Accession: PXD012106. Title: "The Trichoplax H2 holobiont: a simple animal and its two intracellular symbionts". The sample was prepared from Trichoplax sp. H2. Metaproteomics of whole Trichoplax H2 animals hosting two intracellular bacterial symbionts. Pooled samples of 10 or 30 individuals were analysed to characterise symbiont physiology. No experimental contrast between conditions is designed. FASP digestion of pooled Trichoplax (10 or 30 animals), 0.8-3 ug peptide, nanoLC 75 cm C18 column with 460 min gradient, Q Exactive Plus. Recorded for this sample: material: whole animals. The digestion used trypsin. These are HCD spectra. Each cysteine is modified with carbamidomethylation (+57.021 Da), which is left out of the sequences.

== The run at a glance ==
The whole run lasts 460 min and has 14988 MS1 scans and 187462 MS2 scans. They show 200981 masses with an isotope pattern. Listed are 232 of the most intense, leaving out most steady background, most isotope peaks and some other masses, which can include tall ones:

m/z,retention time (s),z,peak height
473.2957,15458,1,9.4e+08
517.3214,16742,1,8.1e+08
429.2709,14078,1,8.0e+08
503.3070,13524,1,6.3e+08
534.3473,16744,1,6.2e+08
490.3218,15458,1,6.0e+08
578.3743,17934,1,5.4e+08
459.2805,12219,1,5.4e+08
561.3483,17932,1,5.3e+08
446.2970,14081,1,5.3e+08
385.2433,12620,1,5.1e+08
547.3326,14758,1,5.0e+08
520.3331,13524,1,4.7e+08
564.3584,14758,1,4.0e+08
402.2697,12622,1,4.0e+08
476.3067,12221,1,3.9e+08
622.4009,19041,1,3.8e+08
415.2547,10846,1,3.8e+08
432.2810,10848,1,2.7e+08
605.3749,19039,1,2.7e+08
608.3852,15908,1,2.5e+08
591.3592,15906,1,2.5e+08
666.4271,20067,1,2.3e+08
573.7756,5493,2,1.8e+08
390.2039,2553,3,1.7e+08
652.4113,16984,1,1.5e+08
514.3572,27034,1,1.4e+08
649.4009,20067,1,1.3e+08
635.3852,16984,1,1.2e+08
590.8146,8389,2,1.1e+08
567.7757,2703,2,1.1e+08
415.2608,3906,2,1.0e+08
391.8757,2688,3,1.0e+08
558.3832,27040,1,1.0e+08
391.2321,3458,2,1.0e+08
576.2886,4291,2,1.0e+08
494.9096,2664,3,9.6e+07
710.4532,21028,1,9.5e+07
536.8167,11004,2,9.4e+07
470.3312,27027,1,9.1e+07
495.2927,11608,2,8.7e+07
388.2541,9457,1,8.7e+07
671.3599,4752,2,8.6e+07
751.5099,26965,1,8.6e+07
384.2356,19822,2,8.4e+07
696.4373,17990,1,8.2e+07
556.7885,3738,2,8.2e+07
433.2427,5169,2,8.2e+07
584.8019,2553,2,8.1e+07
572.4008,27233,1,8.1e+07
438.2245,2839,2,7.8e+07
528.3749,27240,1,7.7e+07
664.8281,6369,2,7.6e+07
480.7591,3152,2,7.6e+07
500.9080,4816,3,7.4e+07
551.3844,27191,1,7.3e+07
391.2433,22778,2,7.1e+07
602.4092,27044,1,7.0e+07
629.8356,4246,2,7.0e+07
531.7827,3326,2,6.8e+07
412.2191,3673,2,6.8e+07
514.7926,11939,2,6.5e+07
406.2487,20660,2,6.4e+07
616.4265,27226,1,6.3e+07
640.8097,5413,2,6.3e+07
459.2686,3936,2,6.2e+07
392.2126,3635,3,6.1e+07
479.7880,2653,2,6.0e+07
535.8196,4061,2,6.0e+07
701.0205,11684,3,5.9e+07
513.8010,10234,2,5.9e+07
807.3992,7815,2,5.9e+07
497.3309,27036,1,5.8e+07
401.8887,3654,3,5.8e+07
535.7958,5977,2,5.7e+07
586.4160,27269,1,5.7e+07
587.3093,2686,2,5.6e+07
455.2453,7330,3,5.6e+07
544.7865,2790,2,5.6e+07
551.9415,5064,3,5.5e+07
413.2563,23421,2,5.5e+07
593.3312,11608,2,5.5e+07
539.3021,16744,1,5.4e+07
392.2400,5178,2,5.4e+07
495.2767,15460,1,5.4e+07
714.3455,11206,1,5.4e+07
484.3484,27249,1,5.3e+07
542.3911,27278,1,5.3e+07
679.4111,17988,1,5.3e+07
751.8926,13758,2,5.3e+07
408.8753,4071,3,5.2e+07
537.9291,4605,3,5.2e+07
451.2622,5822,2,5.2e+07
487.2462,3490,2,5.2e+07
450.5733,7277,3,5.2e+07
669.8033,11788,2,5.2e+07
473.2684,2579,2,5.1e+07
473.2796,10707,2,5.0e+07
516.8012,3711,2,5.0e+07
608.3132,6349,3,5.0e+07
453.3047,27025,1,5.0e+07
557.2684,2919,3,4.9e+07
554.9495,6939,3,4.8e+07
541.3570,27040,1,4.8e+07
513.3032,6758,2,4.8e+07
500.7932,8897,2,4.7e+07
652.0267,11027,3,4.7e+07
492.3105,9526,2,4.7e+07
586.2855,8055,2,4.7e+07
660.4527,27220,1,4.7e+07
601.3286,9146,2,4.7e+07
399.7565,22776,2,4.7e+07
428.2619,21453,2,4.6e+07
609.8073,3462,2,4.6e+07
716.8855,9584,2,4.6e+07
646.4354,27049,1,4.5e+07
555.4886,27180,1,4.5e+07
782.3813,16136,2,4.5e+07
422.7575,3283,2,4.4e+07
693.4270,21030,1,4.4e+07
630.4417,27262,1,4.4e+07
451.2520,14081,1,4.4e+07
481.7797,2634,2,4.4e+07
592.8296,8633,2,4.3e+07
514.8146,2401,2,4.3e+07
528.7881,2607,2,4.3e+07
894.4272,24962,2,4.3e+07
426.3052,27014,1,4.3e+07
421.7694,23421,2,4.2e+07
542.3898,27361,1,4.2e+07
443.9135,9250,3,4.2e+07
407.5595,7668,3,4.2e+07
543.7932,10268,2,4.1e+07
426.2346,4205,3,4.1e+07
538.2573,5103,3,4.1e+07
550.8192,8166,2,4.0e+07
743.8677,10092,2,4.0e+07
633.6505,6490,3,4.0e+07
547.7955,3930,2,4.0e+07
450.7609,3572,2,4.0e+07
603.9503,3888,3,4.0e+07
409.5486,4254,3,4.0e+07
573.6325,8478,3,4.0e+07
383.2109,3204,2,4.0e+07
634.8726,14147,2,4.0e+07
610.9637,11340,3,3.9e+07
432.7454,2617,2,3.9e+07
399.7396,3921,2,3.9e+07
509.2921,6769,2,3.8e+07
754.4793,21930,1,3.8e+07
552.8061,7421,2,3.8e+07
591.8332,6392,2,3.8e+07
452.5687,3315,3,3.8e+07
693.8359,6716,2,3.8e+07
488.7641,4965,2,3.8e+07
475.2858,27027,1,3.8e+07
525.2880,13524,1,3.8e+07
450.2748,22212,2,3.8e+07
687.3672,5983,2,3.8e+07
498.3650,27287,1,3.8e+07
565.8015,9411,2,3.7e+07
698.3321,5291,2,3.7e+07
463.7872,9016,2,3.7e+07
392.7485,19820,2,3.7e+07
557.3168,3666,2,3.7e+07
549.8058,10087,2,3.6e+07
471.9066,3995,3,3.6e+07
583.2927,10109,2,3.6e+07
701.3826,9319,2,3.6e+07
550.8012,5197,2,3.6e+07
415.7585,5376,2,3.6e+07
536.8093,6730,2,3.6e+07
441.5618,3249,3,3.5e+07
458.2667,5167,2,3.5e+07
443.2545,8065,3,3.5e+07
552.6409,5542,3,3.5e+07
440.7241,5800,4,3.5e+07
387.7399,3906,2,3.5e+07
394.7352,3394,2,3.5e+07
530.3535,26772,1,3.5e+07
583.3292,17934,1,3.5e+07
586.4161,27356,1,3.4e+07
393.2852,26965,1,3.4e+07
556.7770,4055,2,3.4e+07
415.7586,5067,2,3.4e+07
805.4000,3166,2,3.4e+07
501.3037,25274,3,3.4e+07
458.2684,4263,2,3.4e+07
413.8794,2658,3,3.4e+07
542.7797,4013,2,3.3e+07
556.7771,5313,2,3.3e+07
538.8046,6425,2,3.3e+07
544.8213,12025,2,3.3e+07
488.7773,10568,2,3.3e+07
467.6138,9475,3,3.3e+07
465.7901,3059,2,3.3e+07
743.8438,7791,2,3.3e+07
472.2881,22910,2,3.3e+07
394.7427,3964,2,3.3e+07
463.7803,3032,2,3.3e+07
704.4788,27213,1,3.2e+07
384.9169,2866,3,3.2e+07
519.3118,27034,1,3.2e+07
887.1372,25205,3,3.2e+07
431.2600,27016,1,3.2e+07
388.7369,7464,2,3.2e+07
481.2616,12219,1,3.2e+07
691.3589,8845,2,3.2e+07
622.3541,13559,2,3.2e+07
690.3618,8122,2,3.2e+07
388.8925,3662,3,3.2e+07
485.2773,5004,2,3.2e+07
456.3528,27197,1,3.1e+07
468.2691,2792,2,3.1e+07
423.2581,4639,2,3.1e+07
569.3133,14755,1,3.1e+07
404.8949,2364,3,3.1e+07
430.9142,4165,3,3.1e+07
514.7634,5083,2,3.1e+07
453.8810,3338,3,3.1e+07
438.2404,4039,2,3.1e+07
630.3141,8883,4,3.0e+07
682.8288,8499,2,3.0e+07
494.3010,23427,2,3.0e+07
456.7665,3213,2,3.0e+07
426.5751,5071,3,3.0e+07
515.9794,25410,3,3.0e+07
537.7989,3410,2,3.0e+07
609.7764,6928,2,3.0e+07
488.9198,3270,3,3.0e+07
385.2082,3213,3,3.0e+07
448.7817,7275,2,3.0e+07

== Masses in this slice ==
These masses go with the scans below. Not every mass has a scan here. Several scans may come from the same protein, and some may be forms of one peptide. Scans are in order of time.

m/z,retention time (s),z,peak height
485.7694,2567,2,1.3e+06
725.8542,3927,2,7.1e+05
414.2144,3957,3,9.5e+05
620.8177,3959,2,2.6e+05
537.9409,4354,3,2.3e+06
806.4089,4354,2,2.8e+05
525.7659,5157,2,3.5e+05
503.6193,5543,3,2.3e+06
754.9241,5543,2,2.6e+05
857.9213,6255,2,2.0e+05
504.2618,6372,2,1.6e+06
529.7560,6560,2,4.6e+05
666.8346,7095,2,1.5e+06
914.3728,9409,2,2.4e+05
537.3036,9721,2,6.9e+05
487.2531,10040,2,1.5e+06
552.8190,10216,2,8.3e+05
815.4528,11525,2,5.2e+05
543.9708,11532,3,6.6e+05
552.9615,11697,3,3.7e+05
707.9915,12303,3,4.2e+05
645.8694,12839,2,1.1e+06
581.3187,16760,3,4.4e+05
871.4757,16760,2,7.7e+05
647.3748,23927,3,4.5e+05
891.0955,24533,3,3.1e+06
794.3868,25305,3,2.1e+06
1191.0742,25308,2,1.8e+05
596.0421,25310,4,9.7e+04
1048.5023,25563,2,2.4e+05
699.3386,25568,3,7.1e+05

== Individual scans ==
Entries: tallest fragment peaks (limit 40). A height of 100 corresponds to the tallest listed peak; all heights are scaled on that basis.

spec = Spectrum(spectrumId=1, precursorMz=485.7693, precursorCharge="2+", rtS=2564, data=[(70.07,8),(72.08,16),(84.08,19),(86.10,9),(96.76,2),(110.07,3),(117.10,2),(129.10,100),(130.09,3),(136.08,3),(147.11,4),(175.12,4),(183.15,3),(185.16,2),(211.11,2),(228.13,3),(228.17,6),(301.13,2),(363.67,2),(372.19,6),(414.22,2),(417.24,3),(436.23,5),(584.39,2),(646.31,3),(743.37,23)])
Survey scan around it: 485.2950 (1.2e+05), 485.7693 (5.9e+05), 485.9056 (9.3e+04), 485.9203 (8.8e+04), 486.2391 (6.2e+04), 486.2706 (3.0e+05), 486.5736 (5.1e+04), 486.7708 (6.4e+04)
First choice: VKPNDLER - 99%
Source protein: Malic enzyme (TRIADDRAFT_50795, B3S6Z9, Trichoplax adhaerens)
Assigned peaks: immonium P = 70.07, immonium V = 72.08, immonium K-NH3 = 84.08, immonium L/I = 86.10, y1 = 175.12, b2 = 228.17, y6-NH3++ = 363.67, y6++ = 372.19, y3 = 417.24, y7++ = 436.23, y5 = 646.31, y6 = 743.37

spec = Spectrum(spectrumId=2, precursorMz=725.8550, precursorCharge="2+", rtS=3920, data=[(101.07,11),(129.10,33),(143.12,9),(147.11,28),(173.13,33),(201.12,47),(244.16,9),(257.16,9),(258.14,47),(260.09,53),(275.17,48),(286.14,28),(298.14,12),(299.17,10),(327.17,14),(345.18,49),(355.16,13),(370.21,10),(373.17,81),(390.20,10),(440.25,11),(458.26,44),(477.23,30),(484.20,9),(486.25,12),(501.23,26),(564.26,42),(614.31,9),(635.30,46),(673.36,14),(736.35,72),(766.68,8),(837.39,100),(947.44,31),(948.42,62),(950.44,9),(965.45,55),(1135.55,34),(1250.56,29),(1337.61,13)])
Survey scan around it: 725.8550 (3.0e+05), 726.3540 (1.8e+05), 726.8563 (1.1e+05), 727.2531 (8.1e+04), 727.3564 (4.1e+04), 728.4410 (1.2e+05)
First choice: ISDGLQTTASSDQK - 99%
Source protein: LIM zinc-binding domain-containing protein (TRIADDRAFT_58696, B3S3F2, Trichoplax adhaerens)
Assigned peaks: immonium Q = 101.07, y1-H2O = 129.10, y1 = 147.11, a2 = 173.13, b2 = 201.12, y2-H2O = 257.16, y2-NH3 = 258.14, int. SDG = 260.09, y2 = 275.17, int. DGL = 286.14, b3-H2O = 298.14, int. GLQ = 299.17, a4 = 345.18, b4-H2O = 355.16, b4 = 373.17, y3 = 390.20, a5 = 458.26, y4 = 477.23, b5 = 486.25, y5 = 564.26, b6 = 614.31, y6 = 635.30, y7 = 736.35, y8 = 837.39, y9-H2O = 947.44, y9-NH3 = 948.42, y9 = 965.45, y11 = 1135.55, y12 = 1250.56, y13 = 1337.61

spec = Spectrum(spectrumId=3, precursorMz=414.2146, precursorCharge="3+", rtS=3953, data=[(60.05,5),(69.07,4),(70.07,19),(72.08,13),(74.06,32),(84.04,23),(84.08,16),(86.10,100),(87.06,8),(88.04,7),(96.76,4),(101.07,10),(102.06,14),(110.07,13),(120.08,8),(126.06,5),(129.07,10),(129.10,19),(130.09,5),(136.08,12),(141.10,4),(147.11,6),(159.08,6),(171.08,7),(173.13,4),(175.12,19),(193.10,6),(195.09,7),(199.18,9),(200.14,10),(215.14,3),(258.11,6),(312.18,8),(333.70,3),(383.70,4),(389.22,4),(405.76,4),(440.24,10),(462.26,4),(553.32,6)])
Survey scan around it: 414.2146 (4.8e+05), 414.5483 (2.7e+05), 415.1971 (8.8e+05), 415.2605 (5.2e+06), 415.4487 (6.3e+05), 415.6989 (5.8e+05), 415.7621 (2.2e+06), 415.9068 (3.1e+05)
First choice: ESTGAEILQHR - 99%
Source protein: Methyltransferase type 11 domain-containing protein (TRIADDRAFT_60934, B3S9J8, Trichoplax adhaerens)
Assigned peaks: immonium S = 60.05, immonium T = 74.06, immonium E-H2O = 84.04, immonium L/I = 86.10, immonium Q = 101.07, a1 = 102.06, immonium H = 110.07, y1 = 175.12, int. GAE = 258.11, y2 = 312.18, y5++ = 333.70, y6-H2O++ = 389.22, y3 = 440.24, y8++ = 462.26, y4 = 553.32

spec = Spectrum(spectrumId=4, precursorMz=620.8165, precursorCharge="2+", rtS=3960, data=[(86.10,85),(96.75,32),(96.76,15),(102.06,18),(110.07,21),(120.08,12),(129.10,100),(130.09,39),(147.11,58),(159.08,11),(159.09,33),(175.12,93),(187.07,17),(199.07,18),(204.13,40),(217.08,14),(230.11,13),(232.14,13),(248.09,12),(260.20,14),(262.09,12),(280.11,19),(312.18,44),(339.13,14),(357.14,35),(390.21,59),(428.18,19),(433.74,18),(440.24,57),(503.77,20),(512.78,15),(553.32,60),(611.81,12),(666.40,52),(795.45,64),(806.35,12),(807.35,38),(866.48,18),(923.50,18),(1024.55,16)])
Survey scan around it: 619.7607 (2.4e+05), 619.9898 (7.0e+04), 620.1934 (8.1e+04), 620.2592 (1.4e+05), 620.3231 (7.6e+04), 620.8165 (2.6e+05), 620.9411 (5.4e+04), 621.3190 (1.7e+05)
The same neutral mass as scan 3, at another charge and at about the same time. The peaks in common include scan 3's y1, y2, y3 and y4.
First choice: ESTGAEILQHR - 99%
Source protein: Methyltransferase type 11 domain-containing protein (TRIADDRAFT_60934, B3S9J8, Trichoplax adhaerens)
Assigned peaks: immonium L/I = 86.10, a1 = 102.06, immonium H = 110.07, int. TG = 159.08, y1 = 175.12, b2-H2O = 199.07, b2 = 217.08, int. TGA = 230.11, y2 = 312.18, b4-H2O = 357.14, b5-H2O = 428.18, y7++ = 433.74, y3 = 440.24, y9-H2O++ = 503.77, y9++ = 512.78, y4 = 553.32, p-H2O++ = 611.81, y5 = 666.40, y6 = 795.45, y7 = 866.48, y8 = 923.50, y9 = 1024.55

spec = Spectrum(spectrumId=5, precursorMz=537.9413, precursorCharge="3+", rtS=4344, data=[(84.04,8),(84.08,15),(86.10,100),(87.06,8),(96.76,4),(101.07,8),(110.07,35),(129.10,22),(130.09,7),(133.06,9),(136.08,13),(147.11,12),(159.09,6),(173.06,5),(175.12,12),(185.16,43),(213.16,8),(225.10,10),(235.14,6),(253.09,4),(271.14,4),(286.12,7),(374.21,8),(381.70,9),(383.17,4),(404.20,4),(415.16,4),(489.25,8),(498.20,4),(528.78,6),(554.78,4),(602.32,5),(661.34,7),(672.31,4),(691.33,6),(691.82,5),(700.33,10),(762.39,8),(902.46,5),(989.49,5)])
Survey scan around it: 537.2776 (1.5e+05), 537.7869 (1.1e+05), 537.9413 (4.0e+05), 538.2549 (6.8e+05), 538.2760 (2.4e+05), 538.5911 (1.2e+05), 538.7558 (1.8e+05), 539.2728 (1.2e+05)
First choice: VIGTDHSATQLDQAR - 99%
Source protein: Methyltransferase type 11 domain-containing protein (TRIADDRAFT_60934, B3S9J8, Trichoplax adhaerens)
Assigned peaks: immonium Q-NH3 = 84.04, immonium L/I = 86.10, immonium Q = 101.07, immonium H = 110.07, y1 = 175.12, a2 = 185.16, b2 = 213.16, int. HS = 225.10, int. DH = 253.09, y3 = 374.21, y4 = 489.25, y10-H2O++ = 554.78, y5 = 602.32, y13-H2O++ = 691.33, y13-NH3++ = 691.82, y13++ = 700.33, y8 = 902.46, y9 = 989.49

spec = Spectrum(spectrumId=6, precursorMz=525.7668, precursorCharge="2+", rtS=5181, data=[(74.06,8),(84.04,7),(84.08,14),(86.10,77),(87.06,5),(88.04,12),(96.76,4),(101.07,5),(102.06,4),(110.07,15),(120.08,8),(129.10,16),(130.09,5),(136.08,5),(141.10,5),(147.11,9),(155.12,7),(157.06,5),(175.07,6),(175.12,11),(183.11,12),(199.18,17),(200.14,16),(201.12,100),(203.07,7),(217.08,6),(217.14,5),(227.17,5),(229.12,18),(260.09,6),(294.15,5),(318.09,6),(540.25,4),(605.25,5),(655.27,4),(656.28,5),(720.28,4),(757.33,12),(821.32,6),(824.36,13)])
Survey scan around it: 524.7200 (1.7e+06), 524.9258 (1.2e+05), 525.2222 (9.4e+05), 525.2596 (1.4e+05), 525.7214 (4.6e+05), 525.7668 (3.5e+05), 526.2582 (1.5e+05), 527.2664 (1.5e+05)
First choice: no reliable match

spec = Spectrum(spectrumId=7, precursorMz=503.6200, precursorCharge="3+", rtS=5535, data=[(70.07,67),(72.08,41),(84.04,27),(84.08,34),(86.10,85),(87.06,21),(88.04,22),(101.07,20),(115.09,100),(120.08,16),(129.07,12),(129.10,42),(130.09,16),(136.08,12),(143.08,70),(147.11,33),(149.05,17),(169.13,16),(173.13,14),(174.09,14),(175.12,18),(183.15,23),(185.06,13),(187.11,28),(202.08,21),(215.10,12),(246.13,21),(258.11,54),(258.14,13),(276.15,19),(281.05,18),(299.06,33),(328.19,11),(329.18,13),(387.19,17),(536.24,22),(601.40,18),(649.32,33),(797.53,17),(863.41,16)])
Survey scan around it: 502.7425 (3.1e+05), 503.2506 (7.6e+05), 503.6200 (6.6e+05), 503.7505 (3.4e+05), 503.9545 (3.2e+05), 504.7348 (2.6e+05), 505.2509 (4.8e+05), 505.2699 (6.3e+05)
First choice: NSDPIGQPVIVNKK - 90%
Source protein: FERM domain-containing protein (TRIADDRAFT_19795, B3RHY4, Trichoplax adhaerens)
Assigned peaks: immonium P = 70.07, immonium V = 72.08, immonium Q-NH3 = 84.04, immonium K-NH3 = 84.08, immonium L/I = 86.10, a1 = 87.06, immonium D = 88.04, immonium Q = 101.07, y1-H2O = 129.10, y1-NH3 = 130.09, y1 = 147.11, a2 = 174.09, b2-NH3 = 185.06, b2 = 202.08, y5 = 601.40, y7 = 797.53
Looks chimeric with: AADVLMEEK, charge 2, m/z 503.25; its peaks: b2 = 143.08, b3 = 258.11, y2 = 276.15, y4 = 536.24, y5 = 649.32, y7 = 863.41

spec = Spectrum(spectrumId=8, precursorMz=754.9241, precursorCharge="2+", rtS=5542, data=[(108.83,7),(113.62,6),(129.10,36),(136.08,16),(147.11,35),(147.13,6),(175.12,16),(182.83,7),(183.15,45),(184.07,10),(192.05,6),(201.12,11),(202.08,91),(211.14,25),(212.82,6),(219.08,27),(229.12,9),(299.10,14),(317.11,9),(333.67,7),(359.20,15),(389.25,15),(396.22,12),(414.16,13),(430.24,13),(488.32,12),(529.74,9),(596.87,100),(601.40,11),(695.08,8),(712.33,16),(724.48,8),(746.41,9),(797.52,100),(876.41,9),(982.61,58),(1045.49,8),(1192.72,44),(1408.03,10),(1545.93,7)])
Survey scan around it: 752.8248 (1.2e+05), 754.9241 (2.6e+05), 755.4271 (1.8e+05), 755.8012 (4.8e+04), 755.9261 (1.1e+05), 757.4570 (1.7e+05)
Same neutral mass as scan 7, at another charge and at about the same time. Shared peaks include scan 7's b2, y1, y5 and y7.
First choice: NSDPIGQPVIVNKK - 99%
Source protein: FERM domain-containing protein (TRIADDRAFT_19795, B3RHY4, Trichoplax adhaerens)
Assigned peaks: y1-H2O = 129.10, y1 = 147.11, int. PI-CO = 183.15, b2-H2O = 184.07, b2 = 202.08, int. PI = 211.14, b3-H2O = 299.10, b3 = 317.11, y3 = 389.25, int. PIGQ = 396.22, b4 = 414.16, y4 = 488.32, y11++ = 596.87, y5 = 601.40, b7 = 712.33, p-NH3++ = 746.41, y7 = 797.52, y9 = 982.61

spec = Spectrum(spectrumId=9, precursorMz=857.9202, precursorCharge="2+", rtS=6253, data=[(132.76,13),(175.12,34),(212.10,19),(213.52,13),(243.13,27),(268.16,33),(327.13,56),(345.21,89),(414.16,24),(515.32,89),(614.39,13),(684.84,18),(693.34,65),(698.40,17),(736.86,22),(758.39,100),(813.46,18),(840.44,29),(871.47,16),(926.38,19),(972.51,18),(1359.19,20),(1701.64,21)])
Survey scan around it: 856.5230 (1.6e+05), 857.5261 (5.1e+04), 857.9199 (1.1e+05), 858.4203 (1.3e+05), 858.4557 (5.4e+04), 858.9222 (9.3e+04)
First choice: LESPNDSTINNNQIR - 90%
Source protein: TFIIS N-terminal domain-containing protein (TRIADDRAFT_53307, B3RNV8, Trichoplax adhaerens)
Assigned peaks: y1 = 175.12, b2 = 243.13, int. PND = 327.13, int. SPND = 414.16, y12-NH3++ = 684.84, y12++ = 693.34, y13++ = 736.86, y6 = 758.39, y7 = 871.47, y8 = 972.51

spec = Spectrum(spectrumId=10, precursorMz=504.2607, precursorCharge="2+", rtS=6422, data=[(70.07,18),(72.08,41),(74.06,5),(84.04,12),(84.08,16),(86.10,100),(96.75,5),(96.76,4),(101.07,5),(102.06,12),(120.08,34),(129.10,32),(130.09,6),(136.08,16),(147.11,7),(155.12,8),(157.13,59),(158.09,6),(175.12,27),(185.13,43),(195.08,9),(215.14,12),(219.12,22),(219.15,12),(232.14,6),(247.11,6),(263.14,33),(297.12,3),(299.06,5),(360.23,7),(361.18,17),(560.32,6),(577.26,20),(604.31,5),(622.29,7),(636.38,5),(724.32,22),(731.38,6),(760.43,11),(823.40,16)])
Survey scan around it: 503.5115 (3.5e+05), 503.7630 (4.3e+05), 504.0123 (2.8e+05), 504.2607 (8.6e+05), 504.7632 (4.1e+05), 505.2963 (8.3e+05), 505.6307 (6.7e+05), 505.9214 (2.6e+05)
First choice: AIVFTDGER - 99%
Source protein: Malic enzyme (TRIADDRAFT_50795, B3S6Z9, Trichoplax adhaerens)
Assigned peaks: immonium V = 72.08, immonium T = 74.06, immonium E-H2O = 84.04, immonium L/I = 86.10, immonium E = 102.06, immonium F = 120.08, a2 = 157.13, y1-NH3 = 158.09, y1 = 175.12, b2 = 185.13, y3 = 361.18, y5 = 577.26, y6 = 724.32, y7 = 823.40

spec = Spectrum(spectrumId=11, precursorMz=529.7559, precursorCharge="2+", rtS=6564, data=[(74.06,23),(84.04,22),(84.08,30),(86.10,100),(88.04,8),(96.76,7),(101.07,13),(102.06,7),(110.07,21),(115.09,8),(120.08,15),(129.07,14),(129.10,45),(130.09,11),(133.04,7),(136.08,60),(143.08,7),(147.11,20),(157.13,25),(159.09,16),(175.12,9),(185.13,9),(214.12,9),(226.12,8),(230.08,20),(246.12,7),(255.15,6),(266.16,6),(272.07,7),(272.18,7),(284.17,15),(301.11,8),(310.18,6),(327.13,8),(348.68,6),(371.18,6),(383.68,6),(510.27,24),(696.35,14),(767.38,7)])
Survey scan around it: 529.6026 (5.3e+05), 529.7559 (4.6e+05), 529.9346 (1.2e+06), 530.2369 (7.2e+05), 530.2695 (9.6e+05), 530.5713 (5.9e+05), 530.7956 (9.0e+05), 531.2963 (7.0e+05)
First choice: QYAPYFNR - 90%
Source protein: Methyltransferase type 11 domain-containing protein (TRIADDRAFT_60934, B3S9J8, Trichoplax adhaerens)
Assigned peaks: immonium Q-NH3 = 84.04, a1 = 101.07, immonium F = 120.08, immonium Y = 136.08, y1 = 175.12, y5++ = 348.68, y5 = 696.35, y6 = 767.38

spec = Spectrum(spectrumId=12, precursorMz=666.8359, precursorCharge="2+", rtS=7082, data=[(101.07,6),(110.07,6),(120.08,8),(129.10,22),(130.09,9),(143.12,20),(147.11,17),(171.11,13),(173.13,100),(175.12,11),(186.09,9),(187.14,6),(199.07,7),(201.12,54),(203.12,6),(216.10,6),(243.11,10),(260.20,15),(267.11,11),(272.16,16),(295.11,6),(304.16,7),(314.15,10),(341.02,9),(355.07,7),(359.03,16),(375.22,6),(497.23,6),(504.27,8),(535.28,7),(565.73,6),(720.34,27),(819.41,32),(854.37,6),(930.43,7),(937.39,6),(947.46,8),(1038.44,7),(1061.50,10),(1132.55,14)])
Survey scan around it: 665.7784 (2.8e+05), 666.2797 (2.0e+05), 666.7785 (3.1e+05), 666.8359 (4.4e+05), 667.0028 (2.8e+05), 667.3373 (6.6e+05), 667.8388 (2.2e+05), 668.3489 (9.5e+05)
First choice: SLANQVTDEDLK - 99%
Source protein: Malic enzyme (TRIADDRAFT_50795, B3S6Z9, Trichoplax adhaerens)
Assigned peaks: immonium Q = 101.07, y1-H2O = 129.10, y1-NH3 = 130.09, y1 = 147.11, a2 = 173.13, int. AN = 186.09, b2 = 201.12, int. NQ = 243.11, y2 = 260.20, b3 = 272.16, int. ANQ = 314.15, y3 = 375.22, b5-NH3 = 497.23, y4 = 504.27, y6 = 720.34, y7 = 819.41, y8-NH3 = 930.43, y8 = 947.46, y9 = 1061.50, y10 = 1132.55

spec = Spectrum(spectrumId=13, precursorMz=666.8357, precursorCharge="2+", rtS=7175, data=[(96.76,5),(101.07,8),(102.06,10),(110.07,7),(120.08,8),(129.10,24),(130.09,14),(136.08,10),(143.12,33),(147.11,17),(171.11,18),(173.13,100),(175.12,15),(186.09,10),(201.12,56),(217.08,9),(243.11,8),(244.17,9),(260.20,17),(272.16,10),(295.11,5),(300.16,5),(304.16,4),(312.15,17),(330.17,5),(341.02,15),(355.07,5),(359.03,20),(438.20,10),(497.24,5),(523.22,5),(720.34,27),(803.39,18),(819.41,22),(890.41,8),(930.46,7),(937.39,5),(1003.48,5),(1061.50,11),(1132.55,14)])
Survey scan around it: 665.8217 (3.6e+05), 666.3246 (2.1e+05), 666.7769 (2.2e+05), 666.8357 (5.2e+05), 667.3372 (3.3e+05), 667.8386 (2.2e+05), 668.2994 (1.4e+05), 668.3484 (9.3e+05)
The same precursor as scan 12, but 2 min later. Shared peaks include that scan's b2, b3, y1, y2, y6, y7, y9 and y10.
First choice: SLANQVTDEDLK - 99%
Source protein: Malic enzyme (TRIADDRAFT_50795, B3S6Z9, Trichoplax adhaerens)
Assigned peaks: immonium Q = 101.07, immonium E = 102.06, y1-H2O = 129.10, y1-NH3 = 130.09, y1 = 147.11, a2 = 173.13, int. AN = 186.09, b2 = 201.12, int. TD = 217.08, int. NQ = 243.11, a3 = 244.17, y2 = 260.20, b3 = 272.16, b5-NH3 = 497.24, y6 = 720.34, y7 = 819.41, y9 = 1061.50, y10 = 1132.55

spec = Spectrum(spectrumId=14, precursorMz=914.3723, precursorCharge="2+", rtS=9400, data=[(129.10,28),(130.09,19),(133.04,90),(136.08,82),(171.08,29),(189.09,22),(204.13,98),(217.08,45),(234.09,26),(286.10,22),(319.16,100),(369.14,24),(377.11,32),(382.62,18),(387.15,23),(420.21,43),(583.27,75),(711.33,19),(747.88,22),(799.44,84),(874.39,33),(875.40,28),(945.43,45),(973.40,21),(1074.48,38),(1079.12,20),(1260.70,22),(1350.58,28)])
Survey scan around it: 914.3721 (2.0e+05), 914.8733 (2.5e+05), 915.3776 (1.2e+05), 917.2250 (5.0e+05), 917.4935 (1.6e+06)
First choice: SECTFEEAYQYTN[Deamidated]GK - 99%
Source protein: Malic enzyme (TRIADDRAFT_50795, B3S6Z9, Trichoplax adhaerens)
Assigned peaks: y1-H2O = 129.10, y1-NH3 = 130.09, immonium C(cam) = 133.04, immonium Y = 136.08, a2 = 189.09, y2 = 204.13, b2 = 217.08, y3 = 319.16, b3 = 377.11, y4 = 420.21, y5 = 583.27, y6 = 711.33, y7 = 874.39, y8 = 945.43, y9 = 1074.48, y11 = 1350.58

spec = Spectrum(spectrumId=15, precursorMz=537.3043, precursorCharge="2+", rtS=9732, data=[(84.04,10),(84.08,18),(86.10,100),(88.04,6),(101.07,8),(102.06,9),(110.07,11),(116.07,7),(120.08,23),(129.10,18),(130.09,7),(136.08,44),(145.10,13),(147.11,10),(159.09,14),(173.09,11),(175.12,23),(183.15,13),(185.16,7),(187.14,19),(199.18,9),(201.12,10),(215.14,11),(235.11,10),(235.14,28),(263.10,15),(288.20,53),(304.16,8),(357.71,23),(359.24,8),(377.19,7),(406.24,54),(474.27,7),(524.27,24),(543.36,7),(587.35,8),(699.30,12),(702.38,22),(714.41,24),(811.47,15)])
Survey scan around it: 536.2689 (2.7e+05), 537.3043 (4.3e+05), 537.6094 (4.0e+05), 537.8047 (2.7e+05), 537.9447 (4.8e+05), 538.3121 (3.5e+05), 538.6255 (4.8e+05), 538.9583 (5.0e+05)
First choice: VYPPLTDIR - 95%
Source protein: Malic enzyme (TRIADDRAFT_50795, B3S6Z9, Trichoplax adhaerens)
Assigned peaks: immonium L/I = 86.10, immonium D = 88.04, immonium Y = 136.08, y1 = 175.12, int. LT-CO = 187.14, int. LT = 215.14, a2 = 235.14, y2 = 288.20, y6++ = 357.71, y7++ = 406.24, int. PPLTD = 524.27, y6 = 714.41, y7 = 811.47
Looks chimeric with: SREPNDPIDIDLAR, charge 3, m/z 537.61; its peaks: y3 = 359.24, y4 = 474.27, y5 = 587.35, b6 = 699.30, y6 = 702.38

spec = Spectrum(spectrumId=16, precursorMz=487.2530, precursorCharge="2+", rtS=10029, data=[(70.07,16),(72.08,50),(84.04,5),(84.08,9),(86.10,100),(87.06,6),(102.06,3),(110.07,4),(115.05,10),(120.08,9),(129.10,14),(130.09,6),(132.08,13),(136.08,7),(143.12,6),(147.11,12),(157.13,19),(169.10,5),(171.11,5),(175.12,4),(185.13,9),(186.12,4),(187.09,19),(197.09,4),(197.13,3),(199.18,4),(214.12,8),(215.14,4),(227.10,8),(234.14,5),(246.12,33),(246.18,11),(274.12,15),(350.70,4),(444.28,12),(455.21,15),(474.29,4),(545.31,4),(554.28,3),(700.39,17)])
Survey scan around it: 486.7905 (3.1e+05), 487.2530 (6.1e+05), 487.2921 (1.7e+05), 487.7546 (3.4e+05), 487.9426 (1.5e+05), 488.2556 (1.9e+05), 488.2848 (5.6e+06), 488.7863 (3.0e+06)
First choice: SWPEIDVK - 99%
Source protein: Malic enzyme (TRIADDRAFT_50795, B3S6Z9, Trichoplax adhaerens)
Assigned peaks: immonium P = 70.07, immonium V = 72.08, immonium E-H2O = 84.04, immonium K-NH3 = 84.08, immonium L/I = 86.10, immonium E = 102.06, y1-H2O = 129.10, y1-NH3 = 130.09, y1 = 147.11, int. PE = 227.10, a2 = 246.12, y2 = 246.18, b2 = 274.12, y6++ = 350.70, int. PEID = 455.21, y4 = 474.29, int. PEIDV = 554.28, y6 = 700.39

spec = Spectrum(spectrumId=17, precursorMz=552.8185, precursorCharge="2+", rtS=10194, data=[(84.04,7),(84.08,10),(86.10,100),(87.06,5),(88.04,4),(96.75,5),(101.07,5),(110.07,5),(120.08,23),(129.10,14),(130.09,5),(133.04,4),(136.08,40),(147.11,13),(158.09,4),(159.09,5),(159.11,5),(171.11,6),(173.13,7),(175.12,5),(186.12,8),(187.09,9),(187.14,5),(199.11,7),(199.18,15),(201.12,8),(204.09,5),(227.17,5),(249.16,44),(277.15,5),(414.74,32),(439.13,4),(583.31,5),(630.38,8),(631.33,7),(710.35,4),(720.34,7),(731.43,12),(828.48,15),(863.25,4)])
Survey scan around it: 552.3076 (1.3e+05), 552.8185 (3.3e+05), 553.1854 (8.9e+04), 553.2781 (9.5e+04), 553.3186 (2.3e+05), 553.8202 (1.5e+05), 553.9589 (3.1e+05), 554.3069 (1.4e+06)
First choice: YIPTLAEAVK - 90%
Source protein: Malic enzyme (TRIADDRAFT_50795, B3S6Z9, Trichoplax adhaerens)
Assigned peaks: immonium E-H2O = 84.04, immonium K-NH3 = 84.08, immonium L/I = 86.10, y1-H2O = 129.10, y1-NH3 = 130.09, immonium Y = 136.08, y1 = 147.11, int. AV = 171.11, int. PT = 199.11, a2 = 249.16, b2 = 277.15, y8++ = 414.74, int. PTLAEA = 583.31, y6 = 630.38, y7 = 731.43, y8 = 828.48

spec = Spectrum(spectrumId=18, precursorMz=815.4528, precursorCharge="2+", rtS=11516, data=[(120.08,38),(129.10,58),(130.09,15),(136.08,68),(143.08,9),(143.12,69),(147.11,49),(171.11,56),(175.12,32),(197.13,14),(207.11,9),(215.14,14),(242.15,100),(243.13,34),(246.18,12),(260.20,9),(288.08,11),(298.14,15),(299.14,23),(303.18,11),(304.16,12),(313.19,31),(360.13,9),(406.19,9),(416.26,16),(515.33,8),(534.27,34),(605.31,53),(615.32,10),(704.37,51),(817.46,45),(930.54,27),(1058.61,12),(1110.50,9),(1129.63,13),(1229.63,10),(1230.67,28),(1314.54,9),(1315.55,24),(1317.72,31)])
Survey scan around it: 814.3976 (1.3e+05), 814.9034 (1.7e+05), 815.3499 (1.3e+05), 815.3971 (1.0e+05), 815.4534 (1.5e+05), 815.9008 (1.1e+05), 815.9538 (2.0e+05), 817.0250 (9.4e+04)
First choice: AVAASTAQLLVACQVK - 99%
Source protein: FERM domain-containing protein (TRIADDRAFT_19795, B3RHY4, Trichoplax adhaerens)
Assigned peaks: y1-H2O = 129.10, y1-NH3 = 130.09, int. AA = 143.08, a2 = 143.12, y1 = 147.11, b2 = 171.11, b3 = 242.15, y2 = 246.18, b4 = 313.19, int. ACQ = 360.13, y4 = 534.27, y5 = 605.31, y6 = 704.37, y7 = 817.46, y8 = 930.54, y9 = 1058.61, y10 = 1129.63, y11 = 1230.67, y12 = 1317.72

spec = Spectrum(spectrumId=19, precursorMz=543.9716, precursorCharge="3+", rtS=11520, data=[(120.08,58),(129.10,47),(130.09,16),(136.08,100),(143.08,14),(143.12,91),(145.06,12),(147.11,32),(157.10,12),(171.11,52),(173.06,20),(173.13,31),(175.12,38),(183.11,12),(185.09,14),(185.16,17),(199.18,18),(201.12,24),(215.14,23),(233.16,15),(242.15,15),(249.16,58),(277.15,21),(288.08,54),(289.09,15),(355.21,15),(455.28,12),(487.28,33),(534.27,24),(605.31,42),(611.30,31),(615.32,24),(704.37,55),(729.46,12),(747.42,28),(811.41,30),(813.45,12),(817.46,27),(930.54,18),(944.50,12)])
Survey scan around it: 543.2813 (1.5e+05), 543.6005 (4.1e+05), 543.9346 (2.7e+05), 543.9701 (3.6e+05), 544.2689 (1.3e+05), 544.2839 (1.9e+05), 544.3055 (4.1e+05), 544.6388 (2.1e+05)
Same neutral mass as scan 18, in a different charge state and at about the same time. Shared peaks include scan 18's b2, b3, y1, y4, y5, y6, y7 and y8.
First choice: AVAASTAQLLVACQVK - 99%
Source protein: FERM domain-containing protein (TRIADDRAFT_19795, B3RHY4, Trichoplax adhaerens)
Assigned peaks: y1-H2O = 129.10, y1-NH3 = 130.09, a2 = 143.12, y1 = 147.11, b2 = 171.11, b3 = 242.15, y4 = 534.27, y5 = 605.31, y6 = 704.37, b9 = 813.45, y7 = 817.46, y8 = 930.54

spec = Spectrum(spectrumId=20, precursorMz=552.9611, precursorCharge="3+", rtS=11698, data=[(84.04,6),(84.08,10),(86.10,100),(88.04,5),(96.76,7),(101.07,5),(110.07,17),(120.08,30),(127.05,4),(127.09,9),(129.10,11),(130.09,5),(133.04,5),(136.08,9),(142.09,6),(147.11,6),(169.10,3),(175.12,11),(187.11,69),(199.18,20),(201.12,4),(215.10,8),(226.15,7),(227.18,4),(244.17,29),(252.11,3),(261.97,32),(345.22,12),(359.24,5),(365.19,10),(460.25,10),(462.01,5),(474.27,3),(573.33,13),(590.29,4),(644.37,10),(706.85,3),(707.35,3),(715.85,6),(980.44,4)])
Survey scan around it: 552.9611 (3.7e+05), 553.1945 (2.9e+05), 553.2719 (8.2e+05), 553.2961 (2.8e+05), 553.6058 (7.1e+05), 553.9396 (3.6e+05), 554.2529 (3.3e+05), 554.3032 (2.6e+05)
First choice: IIGFDHSATQIDLAR - 90%
Source protein: a variant or close relative of Methyltransferase type 11 domain-containing protein (TRIADDRAFT_60934, B3S9J8, Trichoplax adhaerens)
Assigned peaks: immonium Q-NH3 = 84.04, immonium L/I = 86.10, immonium D = 88.04, immonium Q = 101.07, immonium H = 110.07, immonium F = 120.08, y1 = 175.12, a2 = 199.18, b2 = 227.18, y3 = 359.24, y4 = 474.27, y13-H2O++ = 706.85, y13-NH3++ = 707.35, y13++ = 715.85

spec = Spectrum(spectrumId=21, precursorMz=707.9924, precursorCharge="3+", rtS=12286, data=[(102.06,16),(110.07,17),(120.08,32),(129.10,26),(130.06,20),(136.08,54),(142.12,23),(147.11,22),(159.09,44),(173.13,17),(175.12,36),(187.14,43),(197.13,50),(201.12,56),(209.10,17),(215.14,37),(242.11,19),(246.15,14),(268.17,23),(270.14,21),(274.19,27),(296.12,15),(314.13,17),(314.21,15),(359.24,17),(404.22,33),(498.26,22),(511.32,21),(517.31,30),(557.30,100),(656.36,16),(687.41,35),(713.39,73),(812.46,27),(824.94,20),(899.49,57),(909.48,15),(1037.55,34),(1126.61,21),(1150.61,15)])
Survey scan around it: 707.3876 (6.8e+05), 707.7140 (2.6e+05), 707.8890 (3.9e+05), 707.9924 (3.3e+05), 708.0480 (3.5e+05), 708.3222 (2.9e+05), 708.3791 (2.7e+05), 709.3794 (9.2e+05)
First choice: GGESTQEESQWSEGLISAAR - 90%
Source protein: FERM domain-containing protein (TRIADDRAFT_19795, B3RHY4, Trichoplax adhaerens)
Assigned peaks: immonium E = 102.06, immonium W = 159.09, y1 = 175.12, y2 = 246.15, y4 = 404.22, y5 = 517.31, y7 = 687.41

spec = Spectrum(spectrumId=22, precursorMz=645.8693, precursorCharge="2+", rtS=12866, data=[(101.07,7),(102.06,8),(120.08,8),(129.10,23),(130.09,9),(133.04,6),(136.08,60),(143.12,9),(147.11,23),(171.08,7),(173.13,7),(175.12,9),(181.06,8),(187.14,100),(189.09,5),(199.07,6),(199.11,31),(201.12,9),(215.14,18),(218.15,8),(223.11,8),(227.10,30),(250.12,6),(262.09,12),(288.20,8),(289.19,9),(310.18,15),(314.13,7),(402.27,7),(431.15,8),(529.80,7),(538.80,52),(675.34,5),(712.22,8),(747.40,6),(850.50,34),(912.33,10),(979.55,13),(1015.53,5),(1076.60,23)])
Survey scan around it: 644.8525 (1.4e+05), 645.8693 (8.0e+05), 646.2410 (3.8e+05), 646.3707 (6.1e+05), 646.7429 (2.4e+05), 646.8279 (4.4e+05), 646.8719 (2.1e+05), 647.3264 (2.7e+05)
First choice: TIPESTFLIAAK - 99%
Source protein: Malic enzyme (TRIADDRAFT_50795, B3S6Z9, Trichoplax adhaerens)
Assigned peaks: immonium E = 102.06, immonium F = 120.08, y1-H2O = 129.10, y1-NH3 = 130.09, y1 = 147.11, int. ST-H2O = 171.08, a2 = 187.14, int. ST = 189.09, int. PE-CO = 199.11, y2-NH3 = 201.12, b2 = 215.14, y2 = 218.15, int. PE = 227.10, y3 = 289.19, int. PES = 314.13, y4 = 402.27, y10-H2O++ = 529.80, y10++ = 538.80, int. PESTFL = 675.34, y8 = 850.50, y9 = 979.55, y10 = 1076.60

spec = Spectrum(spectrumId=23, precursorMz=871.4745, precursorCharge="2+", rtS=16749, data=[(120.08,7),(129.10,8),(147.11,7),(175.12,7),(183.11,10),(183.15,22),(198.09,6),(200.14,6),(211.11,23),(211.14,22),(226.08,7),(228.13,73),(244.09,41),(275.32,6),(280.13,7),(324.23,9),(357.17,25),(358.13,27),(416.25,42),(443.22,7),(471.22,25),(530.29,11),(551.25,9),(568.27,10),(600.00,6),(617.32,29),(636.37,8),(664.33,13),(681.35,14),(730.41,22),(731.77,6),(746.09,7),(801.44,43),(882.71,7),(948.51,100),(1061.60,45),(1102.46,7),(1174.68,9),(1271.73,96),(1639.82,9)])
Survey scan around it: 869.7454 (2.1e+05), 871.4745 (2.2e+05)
First choice: INENPIIFALSNPTAK - 99%
Source protein: Malic enzyme (TRIADDRAFT_50795, B3S6Z9, Trichoplax adhaerens)
Assigned peaks: immonium F = 120.08, y1-H2O = 129.10, y1 = 147.11, int. PI-CO = 183.15, a2 = 200.14, b2-NH3 = 211.11, int. PI = 211.14, int. NE-H2O = 226.08, b2 = 228.13, int. NE = 244.09, int. PII = 324.23, b3 = 357.17, int. NEN = 358.13, y4 = 416.25, b4 = 471.22, y5 = 530.29, b5-NH3 = 551.25, b5 = 568.27, y6 = 617.32, y12++ = 636.37, b6-NH3 = 664.33, b6 = 681.35, y7 = 730.41, y8 = 801.44, y9 = 948.51, y10 = 1061.60, y11 = 1174.68, y12 = 1271.73

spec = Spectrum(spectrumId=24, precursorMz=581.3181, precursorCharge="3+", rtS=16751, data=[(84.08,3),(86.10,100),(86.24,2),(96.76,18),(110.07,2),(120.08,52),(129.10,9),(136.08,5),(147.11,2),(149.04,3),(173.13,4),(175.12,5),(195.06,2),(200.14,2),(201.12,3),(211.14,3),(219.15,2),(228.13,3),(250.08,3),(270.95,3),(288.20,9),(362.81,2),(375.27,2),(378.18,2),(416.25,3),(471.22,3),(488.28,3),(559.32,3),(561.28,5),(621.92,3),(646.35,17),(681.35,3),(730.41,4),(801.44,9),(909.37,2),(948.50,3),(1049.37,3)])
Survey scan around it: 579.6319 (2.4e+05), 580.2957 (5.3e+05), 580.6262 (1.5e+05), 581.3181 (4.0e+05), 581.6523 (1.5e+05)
The same neutral mass as scan 23, in a different charge state and at about the same time. Shared peaks include that scan's b2, b4, b6, y1, y4, y7, y8 and y9.
First choice: INENPIIFALSNPTAK - 90%
Source protein: Malic enzyme (TRIADDRAFT_50795, B3S6Z9, Trichoplax adhaerens)
Assigned peaks: immonium K-NH3 = 84.08, immonium L/I = 86.10, immonium F = 120.08, y1-H2O = 129.10, y1 = 147.11, a2 = 200.14, y2-NH3 = 201.12, int. PI = 211.14, b2 = 228.13, y4 = 416.25, b4 = 471.22, b6 = 681.35, y7 = 730.41, y8 = 801.44, y9 = 948.50

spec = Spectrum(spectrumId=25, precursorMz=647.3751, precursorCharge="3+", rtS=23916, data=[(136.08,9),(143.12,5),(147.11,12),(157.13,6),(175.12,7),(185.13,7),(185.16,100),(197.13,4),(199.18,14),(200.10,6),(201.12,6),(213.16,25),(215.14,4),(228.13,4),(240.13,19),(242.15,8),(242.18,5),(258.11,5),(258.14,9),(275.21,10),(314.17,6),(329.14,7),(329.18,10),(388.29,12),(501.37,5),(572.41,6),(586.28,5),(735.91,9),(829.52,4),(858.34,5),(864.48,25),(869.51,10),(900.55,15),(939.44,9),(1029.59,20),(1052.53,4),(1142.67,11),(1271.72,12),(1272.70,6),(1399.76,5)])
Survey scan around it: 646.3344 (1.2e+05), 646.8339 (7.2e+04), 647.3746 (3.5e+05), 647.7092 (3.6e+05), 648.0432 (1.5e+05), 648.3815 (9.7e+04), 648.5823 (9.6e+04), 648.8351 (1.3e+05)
First choice: LVGSLAQEIEAQEAILKK - 99%
Source protein: FERM domain-containing protein (TRIADDRAFT_19795, B3RHY4, Trichoplax adhaerens)
Assigned peaks: y1 = 147.11, int. LA-CO = 157.13, int. LA = 185.13, a2 = 185.16, int. AQ = 200.10, int. SL = 201.12, b2 = 213.16, int. GSL-H2O = 240.13, a3 = 242.18, int. QE = 258.11, int. GSL = 258.14, y2 = 275.21, int. IEA = 314.17, int. AQE = 329.14, int. GSLA = 329.18, y3 = 388.29, y4 = 501.37, y5 = 572.41, y13++ = 735.91, y16++ = 864.48, y8 = 900.55, y9 = 1029.59, y10 = 1142.67, y11 = 1271.72

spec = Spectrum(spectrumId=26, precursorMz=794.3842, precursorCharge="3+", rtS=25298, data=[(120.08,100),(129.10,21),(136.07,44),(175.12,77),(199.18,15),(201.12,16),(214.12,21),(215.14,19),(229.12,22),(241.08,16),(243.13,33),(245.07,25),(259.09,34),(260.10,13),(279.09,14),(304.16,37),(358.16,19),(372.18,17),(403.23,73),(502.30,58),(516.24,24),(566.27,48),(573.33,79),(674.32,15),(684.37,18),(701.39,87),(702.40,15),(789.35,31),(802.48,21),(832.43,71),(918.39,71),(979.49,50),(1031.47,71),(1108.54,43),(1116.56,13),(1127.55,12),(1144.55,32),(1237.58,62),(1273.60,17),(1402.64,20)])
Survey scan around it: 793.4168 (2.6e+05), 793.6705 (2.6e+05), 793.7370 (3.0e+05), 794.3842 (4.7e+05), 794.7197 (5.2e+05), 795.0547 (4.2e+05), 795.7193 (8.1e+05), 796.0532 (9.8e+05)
First choice: ERGPAYDELIEEFMQAVVER - 99%
Source protein: Malic enzyme (TRIADDRAFT_50795, B3S6Z9, Trichoplax adhaerens)
Assigned peaks: immonium F = 120.08, immonium Y = 136.07, y1 = 175.12, int. VE-CO = 201.12, int. EL-CO = 215.14, int. VE = 229.12, int. EE-H2O = 241.08, int. EL = 243.13, int. DE = 245.07, int. EE = 259.09, int. MQ = 260.10, y2 = 304.16, int. DEL = 358.16, int. IEE = 372.18, y3 = 403.23, y4 = 502.30, b9++ = 516.24, y5 = 573.33, b6 = 674.32, y6-NH3 = 684.37, y6 = 701.39, b7 = 789.35, y7 = 832.43, b8 = 918.39, y8 = 979.49, b9 = 1031.47, y9 = 1108.54, a10 = 1116.56, b10 = 1144.55, y10 = 1237.58, b11 = 1273.60, b12 = 1402.64

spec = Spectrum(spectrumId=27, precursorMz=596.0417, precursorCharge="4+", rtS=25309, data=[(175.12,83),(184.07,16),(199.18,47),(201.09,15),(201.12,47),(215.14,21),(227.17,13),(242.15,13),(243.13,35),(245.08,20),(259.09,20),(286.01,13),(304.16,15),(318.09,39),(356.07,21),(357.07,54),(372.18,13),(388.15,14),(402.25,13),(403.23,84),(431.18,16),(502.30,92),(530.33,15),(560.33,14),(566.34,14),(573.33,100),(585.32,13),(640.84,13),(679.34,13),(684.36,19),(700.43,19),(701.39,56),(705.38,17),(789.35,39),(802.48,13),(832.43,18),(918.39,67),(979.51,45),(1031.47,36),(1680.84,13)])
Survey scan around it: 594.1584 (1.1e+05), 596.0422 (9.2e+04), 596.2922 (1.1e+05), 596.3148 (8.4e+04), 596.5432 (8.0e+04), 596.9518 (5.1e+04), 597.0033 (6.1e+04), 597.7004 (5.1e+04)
Same neutral mass as scan 26, at another charge and at about the same time. Shared peaks include that scan's y1, y2, y3, y4, y5, y6, y7 and y8.
First choice: ERGPAYDELIEEFMQAVVER - 99%
Source protein: Malic enzyme (TRIADDRAFT_50795, B3S6Z9, Trichoplax adhaerens)
Assigned peaks: y1 = 175.12, int. LI-CO = 199.18, int. EL-CO = 215.14, int. LI = 227.17, int. EL = 243.13, int. DE = 245.08, int. EE = 259.09, y2 = 304.16, int. IEE = 372.18, y3 = 403.23, y4 = 502.30, y5 = 573.33, y6-NH3 = 684.36, y6 = 701.39, b7 = 789.35, y7 = 832.43, b8 = 918.39, y8 = 979.51, b9 = 1031.47

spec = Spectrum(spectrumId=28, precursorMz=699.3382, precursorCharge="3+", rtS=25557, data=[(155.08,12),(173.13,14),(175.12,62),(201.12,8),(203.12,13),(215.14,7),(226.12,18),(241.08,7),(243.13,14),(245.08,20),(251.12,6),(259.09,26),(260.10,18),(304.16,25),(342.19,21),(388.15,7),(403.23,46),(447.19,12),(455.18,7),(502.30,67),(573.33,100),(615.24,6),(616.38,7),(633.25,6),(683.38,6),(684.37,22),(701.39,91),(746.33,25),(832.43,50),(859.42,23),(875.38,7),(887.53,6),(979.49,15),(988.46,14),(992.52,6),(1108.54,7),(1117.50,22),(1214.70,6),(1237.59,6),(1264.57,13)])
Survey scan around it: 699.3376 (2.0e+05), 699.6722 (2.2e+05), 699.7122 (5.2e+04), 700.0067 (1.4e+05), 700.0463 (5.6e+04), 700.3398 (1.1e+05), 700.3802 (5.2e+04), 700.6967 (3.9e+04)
Relative to scan 26, the neutral mass is about 285.14 Da lighter. Shared peaks include that scan's y3, y4, y5, y6, y7, y8, y9 and y10. Shifted by that mass: that scan's b8 to 633.25 (b6 here), b9 to 746.33 (b7 here), b10 to 859.42 (b8 here), b11 to 988.46 (b9 here), b12 to 1117.50 (b10 here).
First choice: GPAYDELIEEFMQAVVER - 99%
Source protein: Malic enzyme (TRIADDRAFT_50795, B3S6Z9, Trichoplax adhaerens)
Assigned peaks: b2 = 155.08, y1 = 175.12, int. EL-CO = 215.14, b3 = 226.12, int. EE-H2O = 241.08, int. EL = 243.13, int. DE = 245.08, int. EE = 259.09, int. MQ = 260.10, y2 = 304.16, y6-H2O++ = 342.19, y3 = 403.23, int. PAYD = 447.19, y4 = 502.30, y5 = 573.33, b6-H2O = 615.24, b6 = 633.25, y6-H2O = 683.38, y6-NH3 = 684.37, y6 = 701.39, b7 = 746.33, y7 = 832.43, b8 = 859.42, y8 = 979.49, b9 = 988.46, y9 = 1108.54, b10 = 1117.50, y10 = 1237.59, b11 = 1264.57

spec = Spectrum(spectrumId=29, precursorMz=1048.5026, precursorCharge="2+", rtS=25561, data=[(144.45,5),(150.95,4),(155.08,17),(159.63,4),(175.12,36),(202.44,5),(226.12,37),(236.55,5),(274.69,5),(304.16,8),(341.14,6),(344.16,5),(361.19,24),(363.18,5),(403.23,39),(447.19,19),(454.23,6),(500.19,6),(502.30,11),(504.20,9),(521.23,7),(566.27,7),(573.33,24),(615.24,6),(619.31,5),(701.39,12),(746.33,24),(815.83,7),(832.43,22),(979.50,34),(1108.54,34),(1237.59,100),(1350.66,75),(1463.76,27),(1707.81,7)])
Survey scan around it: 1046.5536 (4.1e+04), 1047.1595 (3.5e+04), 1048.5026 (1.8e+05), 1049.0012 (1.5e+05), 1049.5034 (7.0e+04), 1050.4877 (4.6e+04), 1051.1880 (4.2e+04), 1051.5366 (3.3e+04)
Same neutral mass as scan 28, in a different charge state and at about the same time. Recurring here: that scan's y3, y4, y5, y6, y7, y8, y9 and y10.
First choice: GPAYDELIEEFMQAVVER - 99%
Source protein: Malic enzyme (TRIADDRAFT_50795, B3S6Z9, Trichoplax adhaerens)
Assigned peaks: b2 = 155.08, y1 = 175.12, b3 = 226.12, y2 = 304.16, y3 = 403.23, int. PAYD = 447.19, y4 = 502.30, y5 = 573.33, b6-H2O = 615.24, y6 = 701.39, b7 = 746.33, y7 = 832.43, y8 = 979.50, y9 = 1108.54, y10 = 1237.59, y11 = 1350.66, y12 = 1463.76, y14 = 1707.81

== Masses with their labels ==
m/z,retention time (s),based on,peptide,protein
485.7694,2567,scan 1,VKPNDLER,Malic enzyme (B3S6Z9)
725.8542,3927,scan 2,ISDGLQTTASSDQK,LIM zinc-binding domain-containing protein (B3S3F2)
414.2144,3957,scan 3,ESTGAEILQHR,Methyltransferase type 11 domain-containing protein (B3S9J8)
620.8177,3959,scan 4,ESTGAEILQHR,Methyltransferase type 11 domain-containing protein (B3S9J8)
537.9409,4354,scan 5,VIGTDHSATQLDQAR,Methyltransferase type 11 domain-containing protein (B3S9J8)
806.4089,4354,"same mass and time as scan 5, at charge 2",VIGTDHSATQLDQAR,Methyltransferase type 11 domain-containing protein (B3S9J8)
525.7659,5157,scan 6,no label,-
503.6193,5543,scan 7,NSDPIGQPVIVNKK,FERM domain-containing protein (B3RHY4)
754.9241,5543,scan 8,NSDPIGQPVIVNKK,FERM domain-containing protein (B3RHY4)
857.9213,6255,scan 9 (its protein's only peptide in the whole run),LESPNDSTINNNQIR,TFIIS N-terminal domain-containing protein (B3RNV8) (rests on one peptide)
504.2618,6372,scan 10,AIVFTDGER,Malic enzyme (B3S6Z9)
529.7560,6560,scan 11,QYAPYFNR,Methyltransferase type 11 domain-containing protein (B3S9J8)
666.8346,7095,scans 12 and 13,SLANQVTDEDLK,Malic enzyme (B3S6Z9)
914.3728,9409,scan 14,SECTFEEAYQYTN[Deamidated]GK,Malic enzyme (B3S6Z9)
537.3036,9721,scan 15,VYPPLTDIR,Malic enzyme (B3S6Z9)
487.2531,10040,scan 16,SWPEIDVK,Malic enzyme (B3S6Z9)
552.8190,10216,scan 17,YIPTLAEAVK,Malic enzyme (B3S6Z9)
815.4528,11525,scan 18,AVAASTAQLLVACQVK,FERM domain-containing protein (B3RHY4)
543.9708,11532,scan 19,AVAASTAQLLVACQVK,FERM domain-containing protein (B3RHY4)
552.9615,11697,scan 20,IIGFDHSATQIDLAR,a variant or close relative of Methyltransferase type 11 domain-containing protein (B3S9J8)
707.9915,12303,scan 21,GGESTQEESQWSEGLISAAR,FERM domain-containing protein (B3RHY4)
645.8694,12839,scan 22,TIPESTFLIAAK,Malic enzyme (B3S6Z9)
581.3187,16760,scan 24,INENPIIFALSNPTAK,Malic enzyme (B3S6Z9)
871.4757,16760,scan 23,INENPIIFALSNPTAK,Malic enzyme (B3S6Z9)
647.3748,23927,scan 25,LVGSLAQEIEAQEAILKK,FERM domain-containing protein (B3RHY4)
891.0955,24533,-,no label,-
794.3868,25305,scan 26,ERGPAYDELIEEFMQAVVER,Malic enzyme (B3S6Z9)
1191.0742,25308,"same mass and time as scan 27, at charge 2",ERGPAYDELIEEFMQAVVER,Malic enzyme (B3S6Z9)
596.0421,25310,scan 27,ERGPAYDELIEEFMQAVVER,Malic enzyme (B3S6Z9)
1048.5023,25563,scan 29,GPAYDELIEEFMQAVVER,Malic enzyme (B3S6Z9)
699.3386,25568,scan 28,GPAYDELIEEFMQAVVER,Malic enzyme (B3S6Z9)

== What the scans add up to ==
- Scans 1, 10, 12, 13, 14, 15, 16, 17, 22, 23, 24, 26, 27, 28 and 29: 11 peptides of Malic enzyme (TRIADDRAFT_50795, B3S6Z9, Trichoplax adhaerens). These scans cover residues 37-44, 100-116, 177-196, 323-332, 360-390, 435-458 and 462-470 of its 525 residues.
- Scans 3, 4, 5, 11 and 20: 4 peptides of Methyltransferase type 11 domain-containing protein (TRIADDRAFT_60934, B3S9J8, Trichoplax adhaerens) or of its close relatives.
- Scans 7, 8, 18, 19, 21 and 25: 4 peptides of FERM domain-containing protein (TRIADDRAFT_19795, B3RHY4, Trichoplax adhaerens). These scans cover residues 2273-2292, 2324-2339 and 2387-2418 of its 2468 residues.